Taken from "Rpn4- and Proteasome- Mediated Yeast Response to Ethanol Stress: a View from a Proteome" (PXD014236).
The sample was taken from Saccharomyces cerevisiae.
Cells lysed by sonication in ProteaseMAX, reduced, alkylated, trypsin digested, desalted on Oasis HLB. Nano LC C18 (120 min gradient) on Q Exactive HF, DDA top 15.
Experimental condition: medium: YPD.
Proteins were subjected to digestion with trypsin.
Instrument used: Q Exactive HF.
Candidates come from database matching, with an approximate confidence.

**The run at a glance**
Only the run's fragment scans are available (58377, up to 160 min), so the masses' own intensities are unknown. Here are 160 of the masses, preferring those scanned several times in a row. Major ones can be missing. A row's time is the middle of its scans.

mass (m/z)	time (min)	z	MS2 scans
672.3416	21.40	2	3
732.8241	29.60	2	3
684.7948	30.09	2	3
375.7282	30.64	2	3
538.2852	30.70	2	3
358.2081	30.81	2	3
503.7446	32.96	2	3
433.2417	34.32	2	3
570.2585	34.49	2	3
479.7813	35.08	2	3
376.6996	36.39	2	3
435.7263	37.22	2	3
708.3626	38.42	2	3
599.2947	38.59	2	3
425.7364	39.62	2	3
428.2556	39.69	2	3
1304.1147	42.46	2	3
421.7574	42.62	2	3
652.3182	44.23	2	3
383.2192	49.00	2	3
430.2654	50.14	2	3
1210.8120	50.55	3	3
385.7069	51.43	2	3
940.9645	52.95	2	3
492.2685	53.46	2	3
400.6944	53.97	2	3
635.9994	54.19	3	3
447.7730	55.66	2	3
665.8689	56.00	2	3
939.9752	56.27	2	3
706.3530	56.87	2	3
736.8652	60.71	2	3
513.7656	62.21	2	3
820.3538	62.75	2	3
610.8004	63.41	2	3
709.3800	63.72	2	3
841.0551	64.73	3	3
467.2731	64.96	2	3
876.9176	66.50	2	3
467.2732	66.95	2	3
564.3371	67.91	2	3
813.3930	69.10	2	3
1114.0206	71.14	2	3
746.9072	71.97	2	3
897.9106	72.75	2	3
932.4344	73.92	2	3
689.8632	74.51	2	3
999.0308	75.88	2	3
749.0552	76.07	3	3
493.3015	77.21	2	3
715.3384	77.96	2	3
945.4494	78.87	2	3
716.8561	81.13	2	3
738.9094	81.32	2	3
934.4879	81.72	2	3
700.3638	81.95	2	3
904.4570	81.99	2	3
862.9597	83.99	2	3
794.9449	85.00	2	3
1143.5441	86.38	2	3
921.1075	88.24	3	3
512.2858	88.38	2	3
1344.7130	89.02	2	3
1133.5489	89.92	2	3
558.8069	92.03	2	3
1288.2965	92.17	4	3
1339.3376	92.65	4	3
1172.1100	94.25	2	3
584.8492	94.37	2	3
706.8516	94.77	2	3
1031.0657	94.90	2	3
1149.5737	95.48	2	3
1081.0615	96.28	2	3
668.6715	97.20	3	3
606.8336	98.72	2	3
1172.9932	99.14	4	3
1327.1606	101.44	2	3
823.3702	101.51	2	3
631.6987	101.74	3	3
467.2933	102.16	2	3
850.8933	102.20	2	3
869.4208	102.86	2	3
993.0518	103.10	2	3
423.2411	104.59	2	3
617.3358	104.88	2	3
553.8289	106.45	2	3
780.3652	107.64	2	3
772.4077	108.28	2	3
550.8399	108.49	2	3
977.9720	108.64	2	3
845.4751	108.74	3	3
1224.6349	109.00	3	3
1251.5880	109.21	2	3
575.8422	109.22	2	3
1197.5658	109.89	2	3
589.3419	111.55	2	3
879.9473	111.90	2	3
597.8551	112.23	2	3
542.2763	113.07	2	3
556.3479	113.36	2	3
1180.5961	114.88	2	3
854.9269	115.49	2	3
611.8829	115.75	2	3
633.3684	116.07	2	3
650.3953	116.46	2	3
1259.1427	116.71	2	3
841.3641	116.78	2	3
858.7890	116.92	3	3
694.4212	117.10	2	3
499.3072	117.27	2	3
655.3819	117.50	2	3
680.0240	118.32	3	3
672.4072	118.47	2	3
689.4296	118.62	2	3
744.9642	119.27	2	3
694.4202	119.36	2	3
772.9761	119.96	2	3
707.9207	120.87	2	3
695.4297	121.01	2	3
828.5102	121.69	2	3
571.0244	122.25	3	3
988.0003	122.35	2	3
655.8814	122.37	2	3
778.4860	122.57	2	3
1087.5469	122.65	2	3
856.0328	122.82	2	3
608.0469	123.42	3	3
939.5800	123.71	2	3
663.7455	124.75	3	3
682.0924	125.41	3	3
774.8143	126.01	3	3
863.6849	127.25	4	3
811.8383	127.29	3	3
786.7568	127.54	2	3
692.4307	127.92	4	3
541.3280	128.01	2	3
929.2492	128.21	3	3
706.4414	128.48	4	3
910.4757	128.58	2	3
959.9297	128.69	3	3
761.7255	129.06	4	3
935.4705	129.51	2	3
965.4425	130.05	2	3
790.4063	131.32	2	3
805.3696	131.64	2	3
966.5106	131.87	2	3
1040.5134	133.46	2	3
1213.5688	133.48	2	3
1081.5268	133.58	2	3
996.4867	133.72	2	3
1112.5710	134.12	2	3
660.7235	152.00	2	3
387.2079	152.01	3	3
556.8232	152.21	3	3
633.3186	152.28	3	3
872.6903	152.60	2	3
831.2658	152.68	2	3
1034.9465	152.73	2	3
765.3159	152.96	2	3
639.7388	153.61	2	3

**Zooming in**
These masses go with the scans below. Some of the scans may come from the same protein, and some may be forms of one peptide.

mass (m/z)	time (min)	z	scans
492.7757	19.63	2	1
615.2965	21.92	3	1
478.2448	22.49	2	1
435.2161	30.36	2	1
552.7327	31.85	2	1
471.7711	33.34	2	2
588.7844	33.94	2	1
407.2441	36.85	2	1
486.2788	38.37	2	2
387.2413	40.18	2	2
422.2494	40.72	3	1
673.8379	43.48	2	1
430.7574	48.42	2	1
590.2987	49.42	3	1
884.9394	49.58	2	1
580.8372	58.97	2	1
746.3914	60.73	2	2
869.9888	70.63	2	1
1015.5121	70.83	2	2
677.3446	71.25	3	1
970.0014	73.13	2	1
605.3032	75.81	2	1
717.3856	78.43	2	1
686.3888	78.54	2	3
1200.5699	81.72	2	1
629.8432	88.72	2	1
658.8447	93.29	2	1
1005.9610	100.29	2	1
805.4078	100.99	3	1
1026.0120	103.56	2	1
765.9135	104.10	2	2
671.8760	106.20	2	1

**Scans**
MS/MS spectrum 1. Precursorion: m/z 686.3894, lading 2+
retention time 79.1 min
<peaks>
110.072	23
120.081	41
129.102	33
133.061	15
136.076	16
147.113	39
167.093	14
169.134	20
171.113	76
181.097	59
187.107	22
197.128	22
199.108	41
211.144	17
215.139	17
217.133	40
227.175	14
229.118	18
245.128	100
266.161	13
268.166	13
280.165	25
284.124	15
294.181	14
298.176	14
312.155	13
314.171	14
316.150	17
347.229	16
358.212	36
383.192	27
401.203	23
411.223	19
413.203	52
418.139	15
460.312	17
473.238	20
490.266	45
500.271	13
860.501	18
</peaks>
Explained peaks: 147.113 y1 +K, 347.229 y3 +TV, 460.312 y4 +L, 860.501 y8, 199.108 b2 +PT, 298.176 b3 +V, 413.203 b4 +D, 129.102 y1-H2O, 181.097 b2-H2O, 280.165 b3-H2O, 171.113 a2, 314.171 internal-VDV, 316.150 internal-TVD, 401.203 internal-VDVS
Matches:
  PTVDVSVVDLTVK	99%

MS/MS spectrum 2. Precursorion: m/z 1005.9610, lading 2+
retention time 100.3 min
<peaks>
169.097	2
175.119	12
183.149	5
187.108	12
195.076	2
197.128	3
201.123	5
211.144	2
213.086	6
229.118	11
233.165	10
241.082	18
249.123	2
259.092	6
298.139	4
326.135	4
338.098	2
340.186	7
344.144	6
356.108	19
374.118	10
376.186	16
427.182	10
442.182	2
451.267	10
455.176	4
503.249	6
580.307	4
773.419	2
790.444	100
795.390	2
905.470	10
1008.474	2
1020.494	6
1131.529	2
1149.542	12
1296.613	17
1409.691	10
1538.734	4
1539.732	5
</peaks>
Explained peaks: 175.119 y1 +R, 451.267 y3 +YI, 580.307 y4 +E, 790.444 y6 +PI, 905.470 y7 +D, 1020.494 y8 +D, 1149.542 y9 +E, 1296.613 y10 +F, 1409.691 y11 +L, 1538.734 y12 +E, 259.092 b2 +EE, 374.118 b3 +D, 773.419 y6-NH3, 1131.529 y9-H2O, 241.082 b2-H2O, 356.108 b3-H2O, 455.176 b4-H2O, 183.149 internal-PI-CO, 201.123 internal-VE-CO, 211.144 internal-PI, 213.086 internal-DP, 229.118 internal-VE, 326.135 internal-EDV-H2O, 340.186 internal-PIE, 344.144 internal-EDV, 503.249 internal-PIEY, 1539.732 y12 isotope
Matches:
  EEDVELFEDDPIEYIR	99%

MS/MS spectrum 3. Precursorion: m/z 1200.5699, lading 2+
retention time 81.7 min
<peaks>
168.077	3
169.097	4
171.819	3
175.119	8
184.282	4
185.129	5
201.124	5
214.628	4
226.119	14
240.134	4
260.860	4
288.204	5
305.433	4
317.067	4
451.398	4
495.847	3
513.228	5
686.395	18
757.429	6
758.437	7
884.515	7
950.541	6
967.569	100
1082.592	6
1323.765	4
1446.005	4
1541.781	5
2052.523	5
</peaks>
Explained peaks: 175.119 y1 +R, 288.204 y2 +L, 686.395 y6, 757.429 y7 +A, 967.569 y9 +PL, 1082.592 y10 +D, 1541.781 y15, 950.541 y9-NH3, 185.129 internal-LA, 201.124 internal-TV
Matches:
  LNDNSNNSGSDTVDPLAGLNNLR	90%

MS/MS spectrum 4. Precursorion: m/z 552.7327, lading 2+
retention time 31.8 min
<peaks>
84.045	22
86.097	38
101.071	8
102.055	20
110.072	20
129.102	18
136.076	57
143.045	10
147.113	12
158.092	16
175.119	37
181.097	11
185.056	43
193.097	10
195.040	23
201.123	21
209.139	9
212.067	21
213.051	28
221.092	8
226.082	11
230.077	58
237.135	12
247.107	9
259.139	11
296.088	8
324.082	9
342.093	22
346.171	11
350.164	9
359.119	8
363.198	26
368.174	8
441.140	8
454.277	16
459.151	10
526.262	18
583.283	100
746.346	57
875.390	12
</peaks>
Explained peaks: 175.119 y1 +R, 363.198 y3 +ST, 526.262 y4 +Y, 583.283 y5 +G, 746.346 y6 +Y, 875.390 y7 +E, 230.077 b2 +DN, 359.119 b3 +E, 158.092 y1-NH3, 259.139 y2-NH3, 346.171 y3-NH3, 212.067 b2-H2O, 213.051 b2-NH3, 342.093 b3-NH3, 193.097 internal-YG-CO, 221.092 internal-YG, 84.045 imm E-H2O, 102.055 imm E, 136.076 imm Y
Matches:
  DNEYGYSTR	99%

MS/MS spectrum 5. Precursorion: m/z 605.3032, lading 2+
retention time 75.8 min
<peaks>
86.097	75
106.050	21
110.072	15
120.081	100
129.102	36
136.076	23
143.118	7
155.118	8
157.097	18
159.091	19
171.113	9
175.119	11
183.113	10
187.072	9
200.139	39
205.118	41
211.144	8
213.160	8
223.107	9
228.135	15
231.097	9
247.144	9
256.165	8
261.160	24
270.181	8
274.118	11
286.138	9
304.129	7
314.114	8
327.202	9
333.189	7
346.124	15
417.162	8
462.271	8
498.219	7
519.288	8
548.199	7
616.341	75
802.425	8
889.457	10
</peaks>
Explained peaks: 106.050 y1 +S, 205.118 y2 +V, 157.097 b2 +GV, 270.181 b3 +L, 327.202 b4 +G, 129.102 a2, 286.138 internal-DAV, 346.124 internal-TED, 417.162 internal-TEDA, 86.097 imm L/I, 136.076 imm Y
Matches:
  GVLGYTEDAVVS	75%

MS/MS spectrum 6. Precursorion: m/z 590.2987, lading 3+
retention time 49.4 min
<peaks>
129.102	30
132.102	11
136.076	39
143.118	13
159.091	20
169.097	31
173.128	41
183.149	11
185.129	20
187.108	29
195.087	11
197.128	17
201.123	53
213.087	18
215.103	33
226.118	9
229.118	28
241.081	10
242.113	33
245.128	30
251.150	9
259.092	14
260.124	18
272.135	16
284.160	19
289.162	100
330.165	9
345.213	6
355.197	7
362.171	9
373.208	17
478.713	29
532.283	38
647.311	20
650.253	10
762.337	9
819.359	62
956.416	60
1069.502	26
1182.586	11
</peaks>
Explained peaks: 289.162 y2 +NR, 532.283 y4 +KD, 647.311 y5 +D, 762.337 y6 +D, 819.359 y7 +G, 956.416 y8 +H, 478.713 y8++, 1069.502 y9 +I, 1182.586 y10 +L, 215.103 b2 +VD, 272.135 y2-NH3, 187.108 a2, 173.128 internal-LS-CO, 185.129 internal-AL, 195.087 internal-HG, 201.123 internal-LS, 229.118 internal-DL, 242.113 internal-STA-H2O, 251.150 internal-IH, 260.124 internal-STA, 373.208 internal-LSTA
Matches:
  VDLSTALIHGDDKDNR	99%

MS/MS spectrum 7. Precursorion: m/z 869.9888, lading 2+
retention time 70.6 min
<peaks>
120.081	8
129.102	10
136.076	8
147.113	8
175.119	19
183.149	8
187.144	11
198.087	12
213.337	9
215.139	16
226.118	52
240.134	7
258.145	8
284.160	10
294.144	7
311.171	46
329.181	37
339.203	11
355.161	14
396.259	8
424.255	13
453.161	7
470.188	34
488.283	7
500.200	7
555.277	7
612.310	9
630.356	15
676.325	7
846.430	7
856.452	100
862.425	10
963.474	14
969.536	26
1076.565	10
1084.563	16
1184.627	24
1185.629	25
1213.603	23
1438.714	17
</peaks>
Explained peaks: 147.113 y1 +K, 488.283 y4 +NQV, 846.430 y7 +TQE, 1184.627 y10 +PQL, 329.181 b3 +LNT, 129.102 y1-H2O, 311.171 b3-H2O, 424.255 b4-H2O, 339.203 internal-LPQ, 1185.629 y10 isotope
Matches:
  LNTILPQLTQENQVK	90%

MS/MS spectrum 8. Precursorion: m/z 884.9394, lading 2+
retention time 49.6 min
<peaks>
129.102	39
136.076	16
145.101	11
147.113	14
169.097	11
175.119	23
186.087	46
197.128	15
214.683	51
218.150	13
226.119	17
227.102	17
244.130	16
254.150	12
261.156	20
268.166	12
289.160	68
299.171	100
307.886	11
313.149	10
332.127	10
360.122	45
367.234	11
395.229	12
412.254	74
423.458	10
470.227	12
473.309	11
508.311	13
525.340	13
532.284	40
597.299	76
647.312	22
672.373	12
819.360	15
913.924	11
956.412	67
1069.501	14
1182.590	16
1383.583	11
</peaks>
The same neutral mass as scan 6, in a different charge state and at about the same time. Shared peaks include scan 6's y2, y4, y5, y7, y8, y9 and y10.
Explained peaks: 175.119 y1 +R, 289.160 y2 +N, 532.284 y4 +KD, 647.312 y5 +D, 819.360 y7 +GD, 956.412 y8 +H, 1069.501 y9 +I, 1182.590 y10 +L
Matches:
  VDLSTALIHGDDKDNR	99%

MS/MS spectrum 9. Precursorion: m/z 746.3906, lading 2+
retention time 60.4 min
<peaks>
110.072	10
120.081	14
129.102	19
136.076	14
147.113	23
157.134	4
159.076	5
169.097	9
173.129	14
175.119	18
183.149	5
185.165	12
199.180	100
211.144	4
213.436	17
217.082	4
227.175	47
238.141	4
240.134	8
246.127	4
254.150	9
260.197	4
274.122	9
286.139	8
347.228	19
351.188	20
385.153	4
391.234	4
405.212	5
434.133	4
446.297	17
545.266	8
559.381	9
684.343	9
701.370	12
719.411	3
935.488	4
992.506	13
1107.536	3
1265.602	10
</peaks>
Explained peaks: 147.113 y1 +K, 260.197 y2 +I, 347.228 y3 +S, 446.297 y4 +V, 559.381 y5 +I, 719.411 y6 +C[Carbamidomethyl], 935.488 y8 +SE, 992.506 y9 +G, 1107.536 y10 +D, 1265.602 y12 +AS, 227.175 b2 +II, 129.102 y1-H2O, 545.266 y10-H2O++, 199.180 a2, 159.076 internal-AS, 217.082 internal-SE, 246.127 internal-C[Carbamidomethyl]I-CO, 274.122 internal-C[Carbamidomethyl]I, 434.133 internal-GSEC[Carbamidomethyl]
Matches:
  IIASDGSEC[Carbamidomethyl]IVSIK	99%

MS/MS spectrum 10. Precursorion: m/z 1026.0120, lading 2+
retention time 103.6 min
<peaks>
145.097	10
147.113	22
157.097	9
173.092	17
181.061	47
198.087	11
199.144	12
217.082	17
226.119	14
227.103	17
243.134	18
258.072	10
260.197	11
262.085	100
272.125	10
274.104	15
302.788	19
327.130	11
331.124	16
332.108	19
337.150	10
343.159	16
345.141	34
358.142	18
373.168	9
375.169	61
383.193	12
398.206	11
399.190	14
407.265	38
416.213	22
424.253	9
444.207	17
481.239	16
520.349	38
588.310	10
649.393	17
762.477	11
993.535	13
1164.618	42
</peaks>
Explained peaks: 147.113 y1 +K, 260.197 y2 +L, 407.265 y3 +F, 520.349 y4 +L, 649.393 y5 +E, 762.477 y6 +I, 1164.618 y10, 173.092 b2 +AT, 345.141 b4 +DG, 444.207 b5 +V, 327.130 b4-H2O, 145.097 a2, 416.213 a5, 272.125 internal-DGV, 274.104 internal-TDG, 331.124 internal-TDN, 332.108 internal-TDD, 343.159 internal-DNI
Matches:
  ATDGVTDNIATDDIELFLK	99%

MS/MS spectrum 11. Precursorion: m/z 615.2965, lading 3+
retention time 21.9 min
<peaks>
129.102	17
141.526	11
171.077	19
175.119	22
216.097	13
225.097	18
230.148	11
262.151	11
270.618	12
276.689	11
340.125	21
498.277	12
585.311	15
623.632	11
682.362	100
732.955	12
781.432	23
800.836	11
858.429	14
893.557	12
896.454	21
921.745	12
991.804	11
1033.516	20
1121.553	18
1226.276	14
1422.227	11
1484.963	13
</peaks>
Explained peaks: 175.119 y1 +R, 262.151 y2 +S, 498.277 y4 +HV, 585.311 y5 +S, 682.362 y6 +P, 781.432 y7 +V, 896.454 y8 +D, 1033.516 y9 +H, 216.097 b2 +NT, 225.097 internal-HS, 340.125 internal-SHD
Matches:
  NTGSNLHSHDVPSHVSR	99%

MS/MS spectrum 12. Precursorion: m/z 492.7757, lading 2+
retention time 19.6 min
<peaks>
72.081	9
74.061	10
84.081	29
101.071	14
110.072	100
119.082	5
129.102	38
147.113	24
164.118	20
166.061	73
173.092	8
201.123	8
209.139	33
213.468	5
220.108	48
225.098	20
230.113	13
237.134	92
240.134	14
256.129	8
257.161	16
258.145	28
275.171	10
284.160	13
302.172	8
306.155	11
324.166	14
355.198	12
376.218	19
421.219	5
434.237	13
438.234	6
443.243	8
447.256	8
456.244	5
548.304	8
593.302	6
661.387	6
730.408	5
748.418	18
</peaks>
Explained peaks: 147.113 y1 +K, 275.171 y2 +Q, 376.218 y3 +T, 447.256 y4 +A, 548.304 y5 +T, 661.387 y6 +L, 748.418 y7 +S, 443.243 y8++ +H, 237.134 b2 +VH, 324.166 b3 +S, 129.102 y1-H2O, 257.161 y2-H2O, 258.145 y2-NH3, 730.408 y7-H2O, 434.237 y8-H2O++, 306.155 b3-H2O, 209.139 a2, 173.092 internal-TA, 201.123 internal-SL, 225.098 internal-HS, 230.113 internal-TQ, 284.160 internal-SLT-H2O, 302.172 internal-SLT, 72.081 imm V, 74.061 imm T, 84.081 imm K-NH3, 101.071 imm Q, 110.072 imm H
Matches:
  VHSLTATQK	99%

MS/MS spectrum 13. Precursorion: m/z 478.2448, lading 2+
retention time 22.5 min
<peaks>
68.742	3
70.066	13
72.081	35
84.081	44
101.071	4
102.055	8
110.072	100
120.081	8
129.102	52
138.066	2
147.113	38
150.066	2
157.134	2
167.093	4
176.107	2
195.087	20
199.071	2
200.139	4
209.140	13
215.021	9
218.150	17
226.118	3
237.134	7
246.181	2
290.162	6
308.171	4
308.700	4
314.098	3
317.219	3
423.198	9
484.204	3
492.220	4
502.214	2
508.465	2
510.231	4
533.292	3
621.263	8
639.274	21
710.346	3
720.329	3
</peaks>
Explained peaks: 147.113 y1 +K, 218.150 y2 +A, 317.219 y3 +V, 533.292 y5 +SE, 195.087 b2 +HG, 308.171 b3 +L, 423.198 b4 +D, 510.231 b5 +S, 639.274 b6 +E, 129.102 y1-H2O, 200.139 y2-H2O, 290.162 b3-H2O, 492.220 b5-H2O, 621.263 b6-H2O, 720.329 b7-H2O, 167.093 a2, 72.081 imm V, 84.081 imm K-NH3, 102.055 imm E, 110.072 imm H
Matches:
  HGLDSEVAK	99%

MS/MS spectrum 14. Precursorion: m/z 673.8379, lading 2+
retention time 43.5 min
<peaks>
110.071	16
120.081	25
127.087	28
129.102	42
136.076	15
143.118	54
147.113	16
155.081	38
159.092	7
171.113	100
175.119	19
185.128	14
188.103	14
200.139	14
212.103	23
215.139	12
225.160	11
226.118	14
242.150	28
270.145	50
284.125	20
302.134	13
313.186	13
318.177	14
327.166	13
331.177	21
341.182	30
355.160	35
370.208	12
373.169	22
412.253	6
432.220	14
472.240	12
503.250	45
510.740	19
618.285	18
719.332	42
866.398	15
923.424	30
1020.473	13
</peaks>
Explained peaks: 147.113 y1 +K, 318.177 y3 +GN, 432.220 y4 +N, 618.285 y6 +DA, 719.332 y7 +T, 866.398 y8 +F, 923.424 y9 +G, 1020.473 y10 +P, 510.740 y10++, 171.113 b2 +VA, 129.102 y1-H2O, 143.118 a2, 127.087 internal-GP-CO, 155.081 internal-GP, 212.103 internal-GPG, 120.081 imm F
Matches:
  VAVGPGFTDANGNK	99%

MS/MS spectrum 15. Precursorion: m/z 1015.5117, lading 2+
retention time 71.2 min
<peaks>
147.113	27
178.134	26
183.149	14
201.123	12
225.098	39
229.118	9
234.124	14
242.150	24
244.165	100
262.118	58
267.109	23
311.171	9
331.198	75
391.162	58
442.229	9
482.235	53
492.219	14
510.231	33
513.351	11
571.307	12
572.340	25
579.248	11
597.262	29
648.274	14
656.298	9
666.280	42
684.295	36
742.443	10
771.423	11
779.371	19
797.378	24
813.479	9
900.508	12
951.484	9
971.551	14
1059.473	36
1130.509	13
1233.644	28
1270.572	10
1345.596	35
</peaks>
Explained peaks: 147.113 y1 +K, 244.165 y2 +P, 331.198 y3 +S, 572.340 y5 +QL, 742.443 y7 +GI, 813.479 y8 +A, 900.508 y9 +S, 971.551 y10 +A, 1233.644 y12 +FD, 510.231 b5, 597.262 b6 +S, 684.295 b7 +S, 797.378 b8 +I, 1059.473 b10 +FD, 1130.509 b11 +A, 1345.596 b14 +SAG, 492.219 b5-H2O, 579.248 b6-H2O, 666.280 b7-H2O, 779.371 b8-H2O, 1270.572 b13-H2O, 482.235 a5, 656.298 a7, 201.123 internal-SI, 225.098 internal-SH, 242.150 internal-IQ
Matches:
  LGDSHSSIFDASAGIQLSPK	99%

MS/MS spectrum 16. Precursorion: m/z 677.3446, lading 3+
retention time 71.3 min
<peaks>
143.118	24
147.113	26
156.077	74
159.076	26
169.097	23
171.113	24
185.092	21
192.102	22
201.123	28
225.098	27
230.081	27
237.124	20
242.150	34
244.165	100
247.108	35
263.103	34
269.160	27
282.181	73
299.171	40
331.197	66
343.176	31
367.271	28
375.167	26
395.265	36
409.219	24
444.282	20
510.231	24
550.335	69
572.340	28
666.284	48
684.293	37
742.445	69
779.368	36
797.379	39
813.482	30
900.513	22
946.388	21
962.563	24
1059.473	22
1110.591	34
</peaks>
Same neutral mass as scan 15, in a different charge state and at about the same time. The peaks in common include that scan's b10, y1, y2, y3, y5, y7, y8 and y9.
Explained peaks: 147.113 y1 +K, 244.165 y2 +P, 331.197 y3 +S, 444.282 y4 +L, 572.340 y5 +Q, 742.445 y7 +GI, 813.482 y8 +A, 900.513 y9 +S, 171.113 b2 +LG, 510.231 b5 +DSH, 684.293 b7 +SS, 797.379 b8 +I, 1059.473 b10 +FD, 666.284 b7-H2O, 779.368 b8-H2O, 143.118 a2, 159.076 internal-AS, 185.092 internal-SP, 201.123 internal-SI, 225.098 internal-SH, 242.150 internal-IQ, 263.103 internal-FD, 299.171 internal-GIQ
Matches:
  LGDSHSSIFDASAGIQLSPK	99%

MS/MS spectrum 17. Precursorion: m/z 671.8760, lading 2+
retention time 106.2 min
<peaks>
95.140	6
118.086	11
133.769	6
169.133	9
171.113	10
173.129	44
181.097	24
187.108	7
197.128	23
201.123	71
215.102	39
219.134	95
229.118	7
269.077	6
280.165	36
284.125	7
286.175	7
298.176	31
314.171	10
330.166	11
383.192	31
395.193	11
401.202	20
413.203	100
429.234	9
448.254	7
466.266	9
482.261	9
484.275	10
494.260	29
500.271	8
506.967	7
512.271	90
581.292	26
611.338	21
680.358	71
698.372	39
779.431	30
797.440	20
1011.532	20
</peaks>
Explained peaks: 118.086 y1 +V, 219.134 y2 +T, 197.128 b2 +VP, 298.176 b3 +T, 512.271 b5 +VD, 611.338 b6 +V, 698.372 b7 +S, 797.440 b8 +V, 1011.532 b10 +VD, 201.123 y2-H2O, 429.234 y4-H2O, 280.165 b3-H2O, 494.260 b5-H2O, 680.358 b7-H2O, 779.431 b8-H2O, 169.133 a2, 484.275 a5, 187.108 internal-VS, 215.102 internal-VD, 229.118 internal-DL, 286.175 internal-VSV, 314.171 internal-VDV, 330.166 internal-DLT, 401.202 internal-VDVS, 413.203 internal-PTVD
Matches:
  VPTVDVSVVDLTV	95%

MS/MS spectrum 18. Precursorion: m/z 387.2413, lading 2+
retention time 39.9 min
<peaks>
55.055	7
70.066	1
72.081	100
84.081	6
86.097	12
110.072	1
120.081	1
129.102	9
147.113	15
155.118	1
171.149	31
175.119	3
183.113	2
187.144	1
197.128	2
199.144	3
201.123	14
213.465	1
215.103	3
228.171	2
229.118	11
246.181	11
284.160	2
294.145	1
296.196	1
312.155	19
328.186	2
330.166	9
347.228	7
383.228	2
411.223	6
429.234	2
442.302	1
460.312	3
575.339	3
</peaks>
Compared with scan 1, this peptide measures about 598.30 Da lighter. Recurring here: that scan's y1, y3 and y4.
Explained peaks: 147.113 y1 +K, 246.181 y2 +V, 347.228 y3 +T, 460.312 y4 +L, 575.339 y5 +D, 199.144 b2 +VV, 129.102 y1-H2O, 228.171 y2-H2O, 442.302 y4-H2O, 171.149 a2, 183.113 internal-TV-H2O, 201.123 internal-TV, 215.103 internal-VD, 229.118 internal-DL, 312.155 internal-DLT-H2O, 328.186 internal-VDL, 330.166 internal-DLT, 429.234 internal-VDLT, 72.081 imm V, 84.081 imm K-NH3, 86.097 imm L/I
Matches:
  VVDLTVK	99%

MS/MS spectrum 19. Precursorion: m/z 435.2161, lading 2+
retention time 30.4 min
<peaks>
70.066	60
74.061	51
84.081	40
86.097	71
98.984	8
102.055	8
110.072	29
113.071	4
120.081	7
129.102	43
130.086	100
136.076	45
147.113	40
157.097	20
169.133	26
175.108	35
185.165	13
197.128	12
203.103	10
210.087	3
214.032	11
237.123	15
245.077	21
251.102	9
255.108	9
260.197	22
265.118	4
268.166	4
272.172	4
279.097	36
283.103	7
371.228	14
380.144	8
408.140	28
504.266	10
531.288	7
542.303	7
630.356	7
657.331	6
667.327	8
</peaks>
Explained peaks: 147.113 y1 +K, 260.197 y2 +I, 504.266 y4 +DE, 667.327 y5 +Y, 203.103 b2 +TT, 129.102 y1-H2O, 130.086 y1-NH3, 371.228 y3-H2O, 74.061 a1, 175.108 a2, 237.123 internal-TY-CO, 245.077 internal-DE, 251.102 internal-YD-CO, 265.118 internal-TY, 279.097 internal-YD, 380.144 internal-TYD, 408.140 internal-YDE, 84.081 imm K-NH3, 86.097 imm L/I, 102.055 imm E, 136.076 imm Y
Matches:
  TTYDEIK	95%

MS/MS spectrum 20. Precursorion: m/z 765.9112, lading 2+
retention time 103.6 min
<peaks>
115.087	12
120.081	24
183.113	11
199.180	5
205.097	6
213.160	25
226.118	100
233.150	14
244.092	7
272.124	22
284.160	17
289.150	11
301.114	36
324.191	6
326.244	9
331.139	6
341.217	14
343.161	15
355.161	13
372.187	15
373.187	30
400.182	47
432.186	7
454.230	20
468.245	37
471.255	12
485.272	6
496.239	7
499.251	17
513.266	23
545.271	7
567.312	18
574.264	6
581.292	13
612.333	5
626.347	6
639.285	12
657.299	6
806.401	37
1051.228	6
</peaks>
Explained peaks: 233.150 y2 +TI, 581.292 y6, 806.401 y8 +PQ, 272.124 b3 +VGD, 400.182 b4 +Q, 499.251 b5 +V, 612.333 b6 +L, 372.187 a4, 471.255 a5, 301.114 internal-GDQ, 326.244 internal-VLI, 341.217 internal-QVL, 343.161 internal-DQV, 373.187 internal-PQF, 574.264 internal-PQFGGS, 120.081 imm F
Matches:
  VGDQVLIPQFGGSTI	99%

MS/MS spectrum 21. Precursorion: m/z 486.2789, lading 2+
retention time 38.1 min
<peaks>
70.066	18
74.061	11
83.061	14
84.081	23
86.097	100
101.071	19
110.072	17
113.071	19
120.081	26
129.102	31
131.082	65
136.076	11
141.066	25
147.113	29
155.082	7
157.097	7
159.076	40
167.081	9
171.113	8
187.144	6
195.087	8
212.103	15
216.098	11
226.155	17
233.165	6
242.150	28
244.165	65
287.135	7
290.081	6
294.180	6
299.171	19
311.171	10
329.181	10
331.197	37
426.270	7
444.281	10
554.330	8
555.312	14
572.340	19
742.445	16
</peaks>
Against scan 15, this peptide measures about 1058.47 Da lighter. Shared peaks include that scan's y1, y2, y3, y5 and y7. Shifted by that mass: that scan's b14 to 287.135 (b4 here).
Explained peaks: 147.113 y1 +K, 244.165 y2 +P, 331.197 y3 +S, 444.281 y4 +L, 572.340 y5 +Q, 742.445 y7 +GI, 159.076 b2 +AS, 287.135 b4 +AG, 129.102 y1-H2O, 226.155 y2-H2O, 426.270 y4-H2O, 554.330 y5-H2O, 555.312 y5-NH3, 141.066 b2-H2O, 212.103 b3-H2O, 131.082 a2, 171.113 internal-GI, 216.098 internal-SAG, 242.150 internal-IQ, 299.171 internal-GIQ, 311.171 internal-QLS-H2O, 329.181 internal-QLS, 70.066 imm P, 84.081 imm K-NH3, 86.097 imm L/I, 101.071 imm Q
Matches:
  ASAGIQLSPK	99%

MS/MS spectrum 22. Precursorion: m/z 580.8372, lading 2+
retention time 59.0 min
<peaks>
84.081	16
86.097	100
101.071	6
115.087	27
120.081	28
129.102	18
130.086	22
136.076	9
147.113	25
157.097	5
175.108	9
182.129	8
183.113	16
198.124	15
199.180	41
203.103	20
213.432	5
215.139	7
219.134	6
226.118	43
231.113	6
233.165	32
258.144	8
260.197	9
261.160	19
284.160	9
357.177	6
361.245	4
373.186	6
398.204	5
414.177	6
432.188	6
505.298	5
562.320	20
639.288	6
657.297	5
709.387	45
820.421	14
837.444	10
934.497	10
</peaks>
Explained peaks: 147.113 y1 +K, 260.197 y2 +I, 361.245 y3 +T, 505.298 y5 +GS, 562.320 y6 +G, 709.387 y7 +F, 837.444 y8 +Q, 934.497 y9 +P, 129.102 y1-H2O, 130.086 y1-NH3, 820.421 y8-NH3, 199.180 a2, 198.124 internal-PQ-CO, 215.139 internal-TI, 226.118 internal-PQ, 373.186 internal-PQF, 84.081 imm K-NH3, 86.097 imm L/I, 101.071 imm Q, 120.081 imm F
Matches:
  LIPQFGGSTIK	99%

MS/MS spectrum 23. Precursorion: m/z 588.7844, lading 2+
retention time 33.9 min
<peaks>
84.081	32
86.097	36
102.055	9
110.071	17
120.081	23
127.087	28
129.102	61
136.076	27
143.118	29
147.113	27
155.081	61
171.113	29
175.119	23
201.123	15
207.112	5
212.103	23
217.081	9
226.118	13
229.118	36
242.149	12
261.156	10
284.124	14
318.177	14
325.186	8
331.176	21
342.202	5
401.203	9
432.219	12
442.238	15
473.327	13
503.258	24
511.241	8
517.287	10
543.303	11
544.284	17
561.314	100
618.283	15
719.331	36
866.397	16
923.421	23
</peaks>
Compared with scan 14, the neutral mass is about 170.11 Da lighter. The peaks in common include scan 14's y1, y3, y4, y6, y7, y8 and y9.
Explained peaks: 147.113 y1 +K, 261.156 y2 +N, 318.177 y3 +G, 432.219 y4 +N, 503.258 y5 +A, 618.283 y6 +D, 719.331 y7 +T, 866.397 y8 +F, 923.421 y9 +G, 129.102 a2, 212.103 internal-GPG, 84.081 imm K-NH3, 120.081 imm F
Matches:
  VGPGFTDANGNK	99%

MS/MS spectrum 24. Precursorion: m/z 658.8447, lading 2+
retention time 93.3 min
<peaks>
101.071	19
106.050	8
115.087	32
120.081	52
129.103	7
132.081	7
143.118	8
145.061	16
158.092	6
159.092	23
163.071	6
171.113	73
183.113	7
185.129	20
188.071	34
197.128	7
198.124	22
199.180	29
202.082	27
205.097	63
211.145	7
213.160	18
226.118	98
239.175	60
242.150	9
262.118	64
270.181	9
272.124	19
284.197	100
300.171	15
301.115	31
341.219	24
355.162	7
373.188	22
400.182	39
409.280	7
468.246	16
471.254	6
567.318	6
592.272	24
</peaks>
Relative to scan 20, the neutral mass is about 214.13 Da lighter. Shared peaks include scan 20's b3 and b4. Shifted by that mass: scan 20's y8 to 592.272 (y6 here).
Explained peaks: 106.050 y1 +S, 163.071 y2 +G, 592.272 y6, 272.124 b3 +VGD, 400.182 b4 +Q, 145.061 y2-H2O, 202.082 y3-H2O, 129.103 a2, 101.071 imm Q, 120.081 imm F
Matches:
  VGDQVLIPQFGGS	75%

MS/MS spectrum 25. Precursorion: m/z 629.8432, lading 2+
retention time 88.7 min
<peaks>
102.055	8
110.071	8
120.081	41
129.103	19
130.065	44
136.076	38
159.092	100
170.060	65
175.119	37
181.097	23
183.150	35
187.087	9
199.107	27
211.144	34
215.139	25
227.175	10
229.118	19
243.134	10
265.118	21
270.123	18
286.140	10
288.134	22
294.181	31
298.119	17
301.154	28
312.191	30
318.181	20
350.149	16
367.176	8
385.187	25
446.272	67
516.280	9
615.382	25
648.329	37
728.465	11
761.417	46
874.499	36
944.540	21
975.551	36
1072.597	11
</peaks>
Explained peaks: 175.119 y1 +R, 446.272 y4 +LAS, 648.329 y6 +SD, 761.417 y7 +L, 874.499 y8 +L, 975.551 y9 +T, 1072.597 y10 +P, 385.187 b3 +WPT, 367.176 b3-H2O, 294.181 internal-PTL-H2O, 312.191 internal-PTL, 159.092 imm W
Matches:
  WPTLLSDLASR	99%

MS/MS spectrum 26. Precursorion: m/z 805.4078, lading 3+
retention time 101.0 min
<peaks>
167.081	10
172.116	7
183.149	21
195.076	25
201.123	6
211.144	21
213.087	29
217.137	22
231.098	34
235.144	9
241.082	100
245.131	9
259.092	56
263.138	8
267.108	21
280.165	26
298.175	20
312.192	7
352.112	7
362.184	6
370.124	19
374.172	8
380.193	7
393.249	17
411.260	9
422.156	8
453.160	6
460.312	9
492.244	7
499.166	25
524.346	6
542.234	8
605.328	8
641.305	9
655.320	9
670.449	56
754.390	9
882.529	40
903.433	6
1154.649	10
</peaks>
Explained peaks: 460.312 y4, 670.449 y6 +PL, 882.529 y8 +PD, 259.092 b2 +EE, 241.082 b2-H2O, 370.124 b3-H2O, 499.166 b4-H2O, 231.098 a2, 183.149 internal-IP-CO, 201.123 internal-LS, 211.144 internal-IP, 213.087 internal-PD, 235.144 internal-YV-CO, 263.138 internal-YV, 267.108 internal-HE, 280.165 internal-PLS-H2O, 298.175 internal-PLS, 362.184 internal-HEI-H2O, 380.193 internal-HEI, 411.260 internal-PLSI, 422.156 internal-EEY, 524.346 internal-PLSII, 542.234 internal-FQHE
Matches:
  EEEEYVVFQHEIPDPLSIIK	90%

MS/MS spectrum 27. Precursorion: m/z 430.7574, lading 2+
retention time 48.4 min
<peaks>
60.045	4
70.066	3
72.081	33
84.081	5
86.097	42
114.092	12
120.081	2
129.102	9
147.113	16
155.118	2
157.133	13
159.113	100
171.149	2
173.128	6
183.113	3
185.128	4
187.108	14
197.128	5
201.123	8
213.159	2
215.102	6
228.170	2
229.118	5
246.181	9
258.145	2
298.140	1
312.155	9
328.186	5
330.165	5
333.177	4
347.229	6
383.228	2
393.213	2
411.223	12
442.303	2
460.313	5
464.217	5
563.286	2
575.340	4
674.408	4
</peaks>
Compared with scan 18, this peptide measures about 87.03 Da heavier. Recurring here: scan 18's y1, y2, y3, y4 and y5.
Explained peaks: 147.113 y1 +K, 246.181 y2 +V, 347.229 y3 +T, 460.313 y4 +L, 575.340 y5 +D, 674.408 y6 +V, 187.108 b2 +SV, 129.102 y1-H2O, 228.170 y2-H2O, 442.303 y4-H2O, 60.045 a1, 159.113 a2, 173.128 internal-TV-CO, 183.113 internal-TV-H2O, 201.123 internal-TV, 215.102 internal-VD, 229.118 internal-DL, 312.155 internal-DLT-H2O, 328.186 internal-VDL, 330.165 internal-DLT, 72.081 imm V, 84.081 imm K-NH3, 86.097 imm L/I
Matches:
  SVVDLTVK	99%

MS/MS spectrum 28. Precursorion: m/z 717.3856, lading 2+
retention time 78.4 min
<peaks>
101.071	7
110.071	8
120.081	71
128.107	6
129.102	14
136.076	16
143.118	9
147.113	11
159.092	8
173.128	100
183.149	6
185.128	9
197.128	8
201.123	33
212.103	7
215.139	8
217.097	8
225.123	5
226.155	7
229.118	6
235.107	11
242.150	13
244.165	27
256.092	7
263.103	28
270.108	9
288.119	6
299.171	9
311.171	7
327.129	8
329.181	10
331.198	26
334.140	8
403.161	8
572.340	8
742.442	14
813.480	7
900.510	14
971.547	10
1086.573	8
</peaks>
Against scan 21, this peptide measures about 462.21 Da heavier. Recurring here: scan 21's y1, y2, y3, y5 and y7.
Explained peaks: 147.113 y1 +K, 244.165 y2 +P, 331.198 y3 +S, 572.340 y5 +QL, 742.442 y7 +GI, 813.480 y8 +A, 900.510 y9 +S, 971.547 y10 +A, 1086.573 y11 +D, 201.123 b2 +SI, 129.102 y1-H2O, 226.155 y2-H2O, 173.128 a2, 235.107 internal-FD-CO, 242.150 internal-IQ, 263.103 internal-FD, 299.171 internal-GIQ, 311.171 internal-QLS-H2O, 329.181 internal-QLS, 334.140 internal-FDA, 101.071 imm Q, 120.081 imm F
Matches:
  SIFDASAGIQLSPK	99%

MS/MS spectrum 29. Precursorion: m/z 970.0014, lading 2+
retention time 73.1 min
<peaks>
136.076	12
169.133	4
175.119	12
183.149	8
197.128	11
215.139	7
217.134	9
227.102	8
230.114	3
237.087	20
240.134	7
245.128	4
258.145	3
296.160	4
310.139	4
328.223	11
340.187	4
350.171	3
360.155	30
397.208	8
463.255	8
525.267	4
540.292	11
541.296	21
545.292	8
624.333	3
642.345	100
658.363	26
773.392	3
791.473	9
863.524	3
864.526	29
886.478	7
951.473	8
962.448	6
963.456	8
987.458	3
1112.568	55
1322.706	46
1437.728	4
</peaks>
Explained peaks: 175.119 y1 +R, 658.363 y6, 773.392 y7 +D, 886.478 y8 +I, 1112.568 y10 +PE, 1322.706 y12 +PL, 1437.728 y13 +D, 258.145 b2 +EK, 240.134 b2-H2O, 340.187 internal-LPE, 360.155 internal-PFD
Matches:
  EKPFDPLPEIDVNNGVR	99%

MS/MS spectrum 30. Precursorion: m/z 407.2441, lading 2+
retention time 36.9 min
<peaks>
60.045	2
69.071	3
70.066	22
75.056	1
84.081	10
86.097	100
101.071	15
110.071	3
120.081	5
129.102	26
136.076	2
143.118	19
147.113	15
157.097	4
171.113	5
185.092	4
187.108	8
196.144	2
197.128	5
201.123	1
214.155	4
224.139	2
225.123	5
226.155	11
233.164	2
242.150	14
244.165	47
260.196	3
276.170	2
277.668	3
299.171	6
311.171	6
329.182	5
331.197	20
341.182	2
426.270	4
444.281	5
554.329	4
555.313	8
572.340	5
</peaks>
Relative to scan 21, the neutral mass is about 158.07 Da lighter. The peaks in common include that scan's y1, y2, y3, y4 and y5.
Explained peaks: 147.113 y1 +K, 244.165 y2 +P, 331.197 y3 +S, 444.281 y4 +L, 572.340 y5 +Q, 242.150 b3 +AGI, 129.102 y1-H2O, 226.155 y2-H2O, 426.270 y4-H2O, 554.329 y5-H2O, 555.313 y5-NH3, 277.668 y5-H2O++, 224.139 b3-H2O, 101.071 a2, 214.155 a3, 143.118 internal-GI-CO, 157.097 internal-SP-CO, 171.113 internal-GI, 185.092 internal-SP, 201.123 internal-LS, 299.171 internal-GIQ, 311.171 internal-QLS-H2O, 329.182 internal-QLS, 60.045 imm S, 70.066 imm P, 84.081 imm K-NH3, 86.097 imm L/I
Matches:
  AGIQLSPK	98%

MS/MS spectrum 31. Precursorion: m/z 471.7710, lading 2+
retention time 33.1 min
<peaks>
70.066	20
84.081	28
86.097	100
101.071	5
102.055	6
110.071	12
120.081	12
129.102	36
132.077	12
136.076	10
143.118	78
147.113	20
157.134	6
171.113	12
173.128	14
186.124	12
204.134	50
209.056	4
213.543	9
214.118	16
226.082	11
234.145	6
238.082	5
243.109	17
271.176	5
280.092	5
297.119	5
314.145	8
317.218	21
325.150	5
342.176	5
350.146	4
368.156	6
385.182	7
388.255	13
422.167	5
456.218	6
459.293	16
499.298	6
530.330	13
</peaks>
Explained peaks: 147.113 y1 +K, 204.134 y2 +G, 317.218 y3 +I, 388.255 y4 +A, 459.293 y5 +A, 530.330 y6 +A, 171.113 b2 +GL, 129.102 y1-H2O, 186.124 y2-H2O, 143.118 a2, 214.118 internal-AAA, 243.109 internal-NQ, 314.145 internal-NQA, 342.176 internal-QAAA, 385.182 internal-NQAA, 84.081 imm K-NH3, 86.097 imm L/I, 101.071 imm Q
Matches:
  GLNQAAAIGK	99%

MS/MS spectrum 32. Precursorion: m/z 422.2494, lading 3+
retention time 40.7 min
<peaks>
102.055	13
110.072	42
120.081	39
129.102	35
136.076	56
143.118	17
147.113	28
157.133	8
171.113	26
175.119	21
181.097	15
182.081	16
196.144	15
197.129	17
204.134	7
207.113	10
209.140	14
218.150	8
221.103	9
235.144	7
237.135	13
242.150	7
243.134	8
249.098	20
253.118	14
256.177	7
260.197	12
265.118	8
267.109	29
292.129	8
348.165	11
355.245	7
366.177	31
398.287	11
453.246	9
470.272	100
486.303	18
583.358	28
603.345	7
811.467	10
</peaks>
Explained peaks: 147.113 y1 +K, 218.150 y2 +A, 256.177 b2 +RV, 355.245 b3 +V, 470.272 b4 +D, 583.358 b5 +L, 811.467 b7 +VE, 129.102 y1-H2O, 120.081 b2-NH3++, 453.246 b4-NH3, 348.165 internal-VEH-H2O, 366.177 internal-VEH, 102.055 imm E, 110.072 imm H
Matches:
  RVVDLVEHVAK	99%

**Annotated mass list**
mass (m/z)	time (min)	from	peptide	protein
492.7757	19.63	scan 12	VHSLTATQK	TDH3
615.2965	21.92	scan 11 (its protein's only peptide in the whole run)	NTGSNLHSHDVPSHVSR	PMT6 (rests on one peptide)
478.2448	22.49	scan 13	HGLDSEVAK	PUS4
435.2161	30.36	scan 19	TTYDEIK	TDH3 (or a close relative)
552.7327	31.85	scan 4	DNEYGYSTR	TDH3 (or a close relative)
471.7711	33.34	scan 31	GLNQAAAIGK	RBK1
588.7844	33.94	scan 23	VGPGFTDANGNK	HSP10
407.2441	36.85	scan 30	AGIQLSPK	TDH3 (or a close relative)
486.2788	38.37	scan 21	ASAGIQLSPK	TDH3 (or a close relative)
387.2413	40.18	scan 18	VVDLTVK	TDH3 (or a close relative)
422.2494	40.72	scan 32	RVVDLVEHVAK	TDH3 (or a close relative)
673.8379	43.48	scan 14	VAVGPGFTDANGNK	HSP10
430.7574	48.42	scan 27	SVVDLTVK	TDH3 (or a close relative)
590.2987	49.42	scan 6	VDLSTALIHGDDKDNR	YHR112C
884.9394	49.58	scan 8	VDLSTALIHGDDKDNR	YHR112C
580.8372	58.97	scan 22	LIPQFGGSTIK	HSP10
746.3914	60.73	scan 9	IIASDGSEC[Carbamidomethyl]IVSIK	RRP42
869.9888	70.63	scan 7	LNTILPQLTQENQVK	CSE1
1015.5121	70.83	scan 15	LGDSHSSIFDASAGIQLSPK	TDH3
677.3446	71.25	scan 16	LGDSHSSIFDASAGIQLSPK	TDH3
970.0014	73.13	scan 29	EKPFDPLPEIDVNNGVR	CSE1
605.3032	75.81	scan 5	GVLGYTEDAVVS (uncertain)	TDH3 (or a close relative), if the peptide is right
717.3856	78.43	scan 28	SIFDASAGIQLSPK	TDH3 (or a close relative)
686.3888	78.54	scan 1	PTVDVSVVDLTVK	TDH3 (or a close relative)
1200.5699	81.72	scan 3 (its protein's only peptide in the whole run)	LNDNSNNSGSDTVDPLAGLNNLR	PSP1 (rests on one peptide)
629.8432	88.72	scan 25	WPTLLSDLASR	CSE1
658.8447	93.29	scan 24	VGDQVLIPQFGGS (uncertain)	HSP10, if the peptide is right
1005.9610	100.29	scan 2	EEDVELFEDDPIEYIR	CSE1
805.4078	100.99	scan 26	EEEEYVVFQHEIPDPLSIIK	RBK1
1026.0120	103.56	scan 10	ATDGVTDNIATDDIELFLK	PTC7
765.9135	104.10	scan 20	VGDQVLIPQFGGSTI	HSP10
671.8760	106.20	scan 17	VPTVDVSVVDLTV	TDH3 (or a close relative)

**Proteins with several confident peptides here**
- Scans 1, 4, 12, 15, 16, 17, 18, 19, 21, 27, 28, 30 and 32: 12 peptides of Glyceraldehyde-3-phosphate dehydrogenase 3 (TDH3, P00359). These scans cover residues 176-184, 233-246, 251-257, 285-304 and 313-331 of its 332 residues. 10 of the peptides could also come from a close relative. Scan 5 may belong here too.
- Scans 2, 7, 25 and 29: 4 peptides of Importin alpha re-exporter (CSE1, P33307). These scans cover residues 121-131, 351-366, 903-919 and 938-952 of its 960 residues.
- Scans 14, 20, 22 and 23: 4 peptides of 10 kDa heat shock protein, mitochondrial (HSP10, P38910). These scans cover residues 49-62 and 69-84 of its 106 residues. Scan 24 may belong here too.
- Scans 26 and 31: 2 peptides of Ribokinase (RBK1, P25332). These scans cover residues 40-49 and 139-158 of its 333 residues.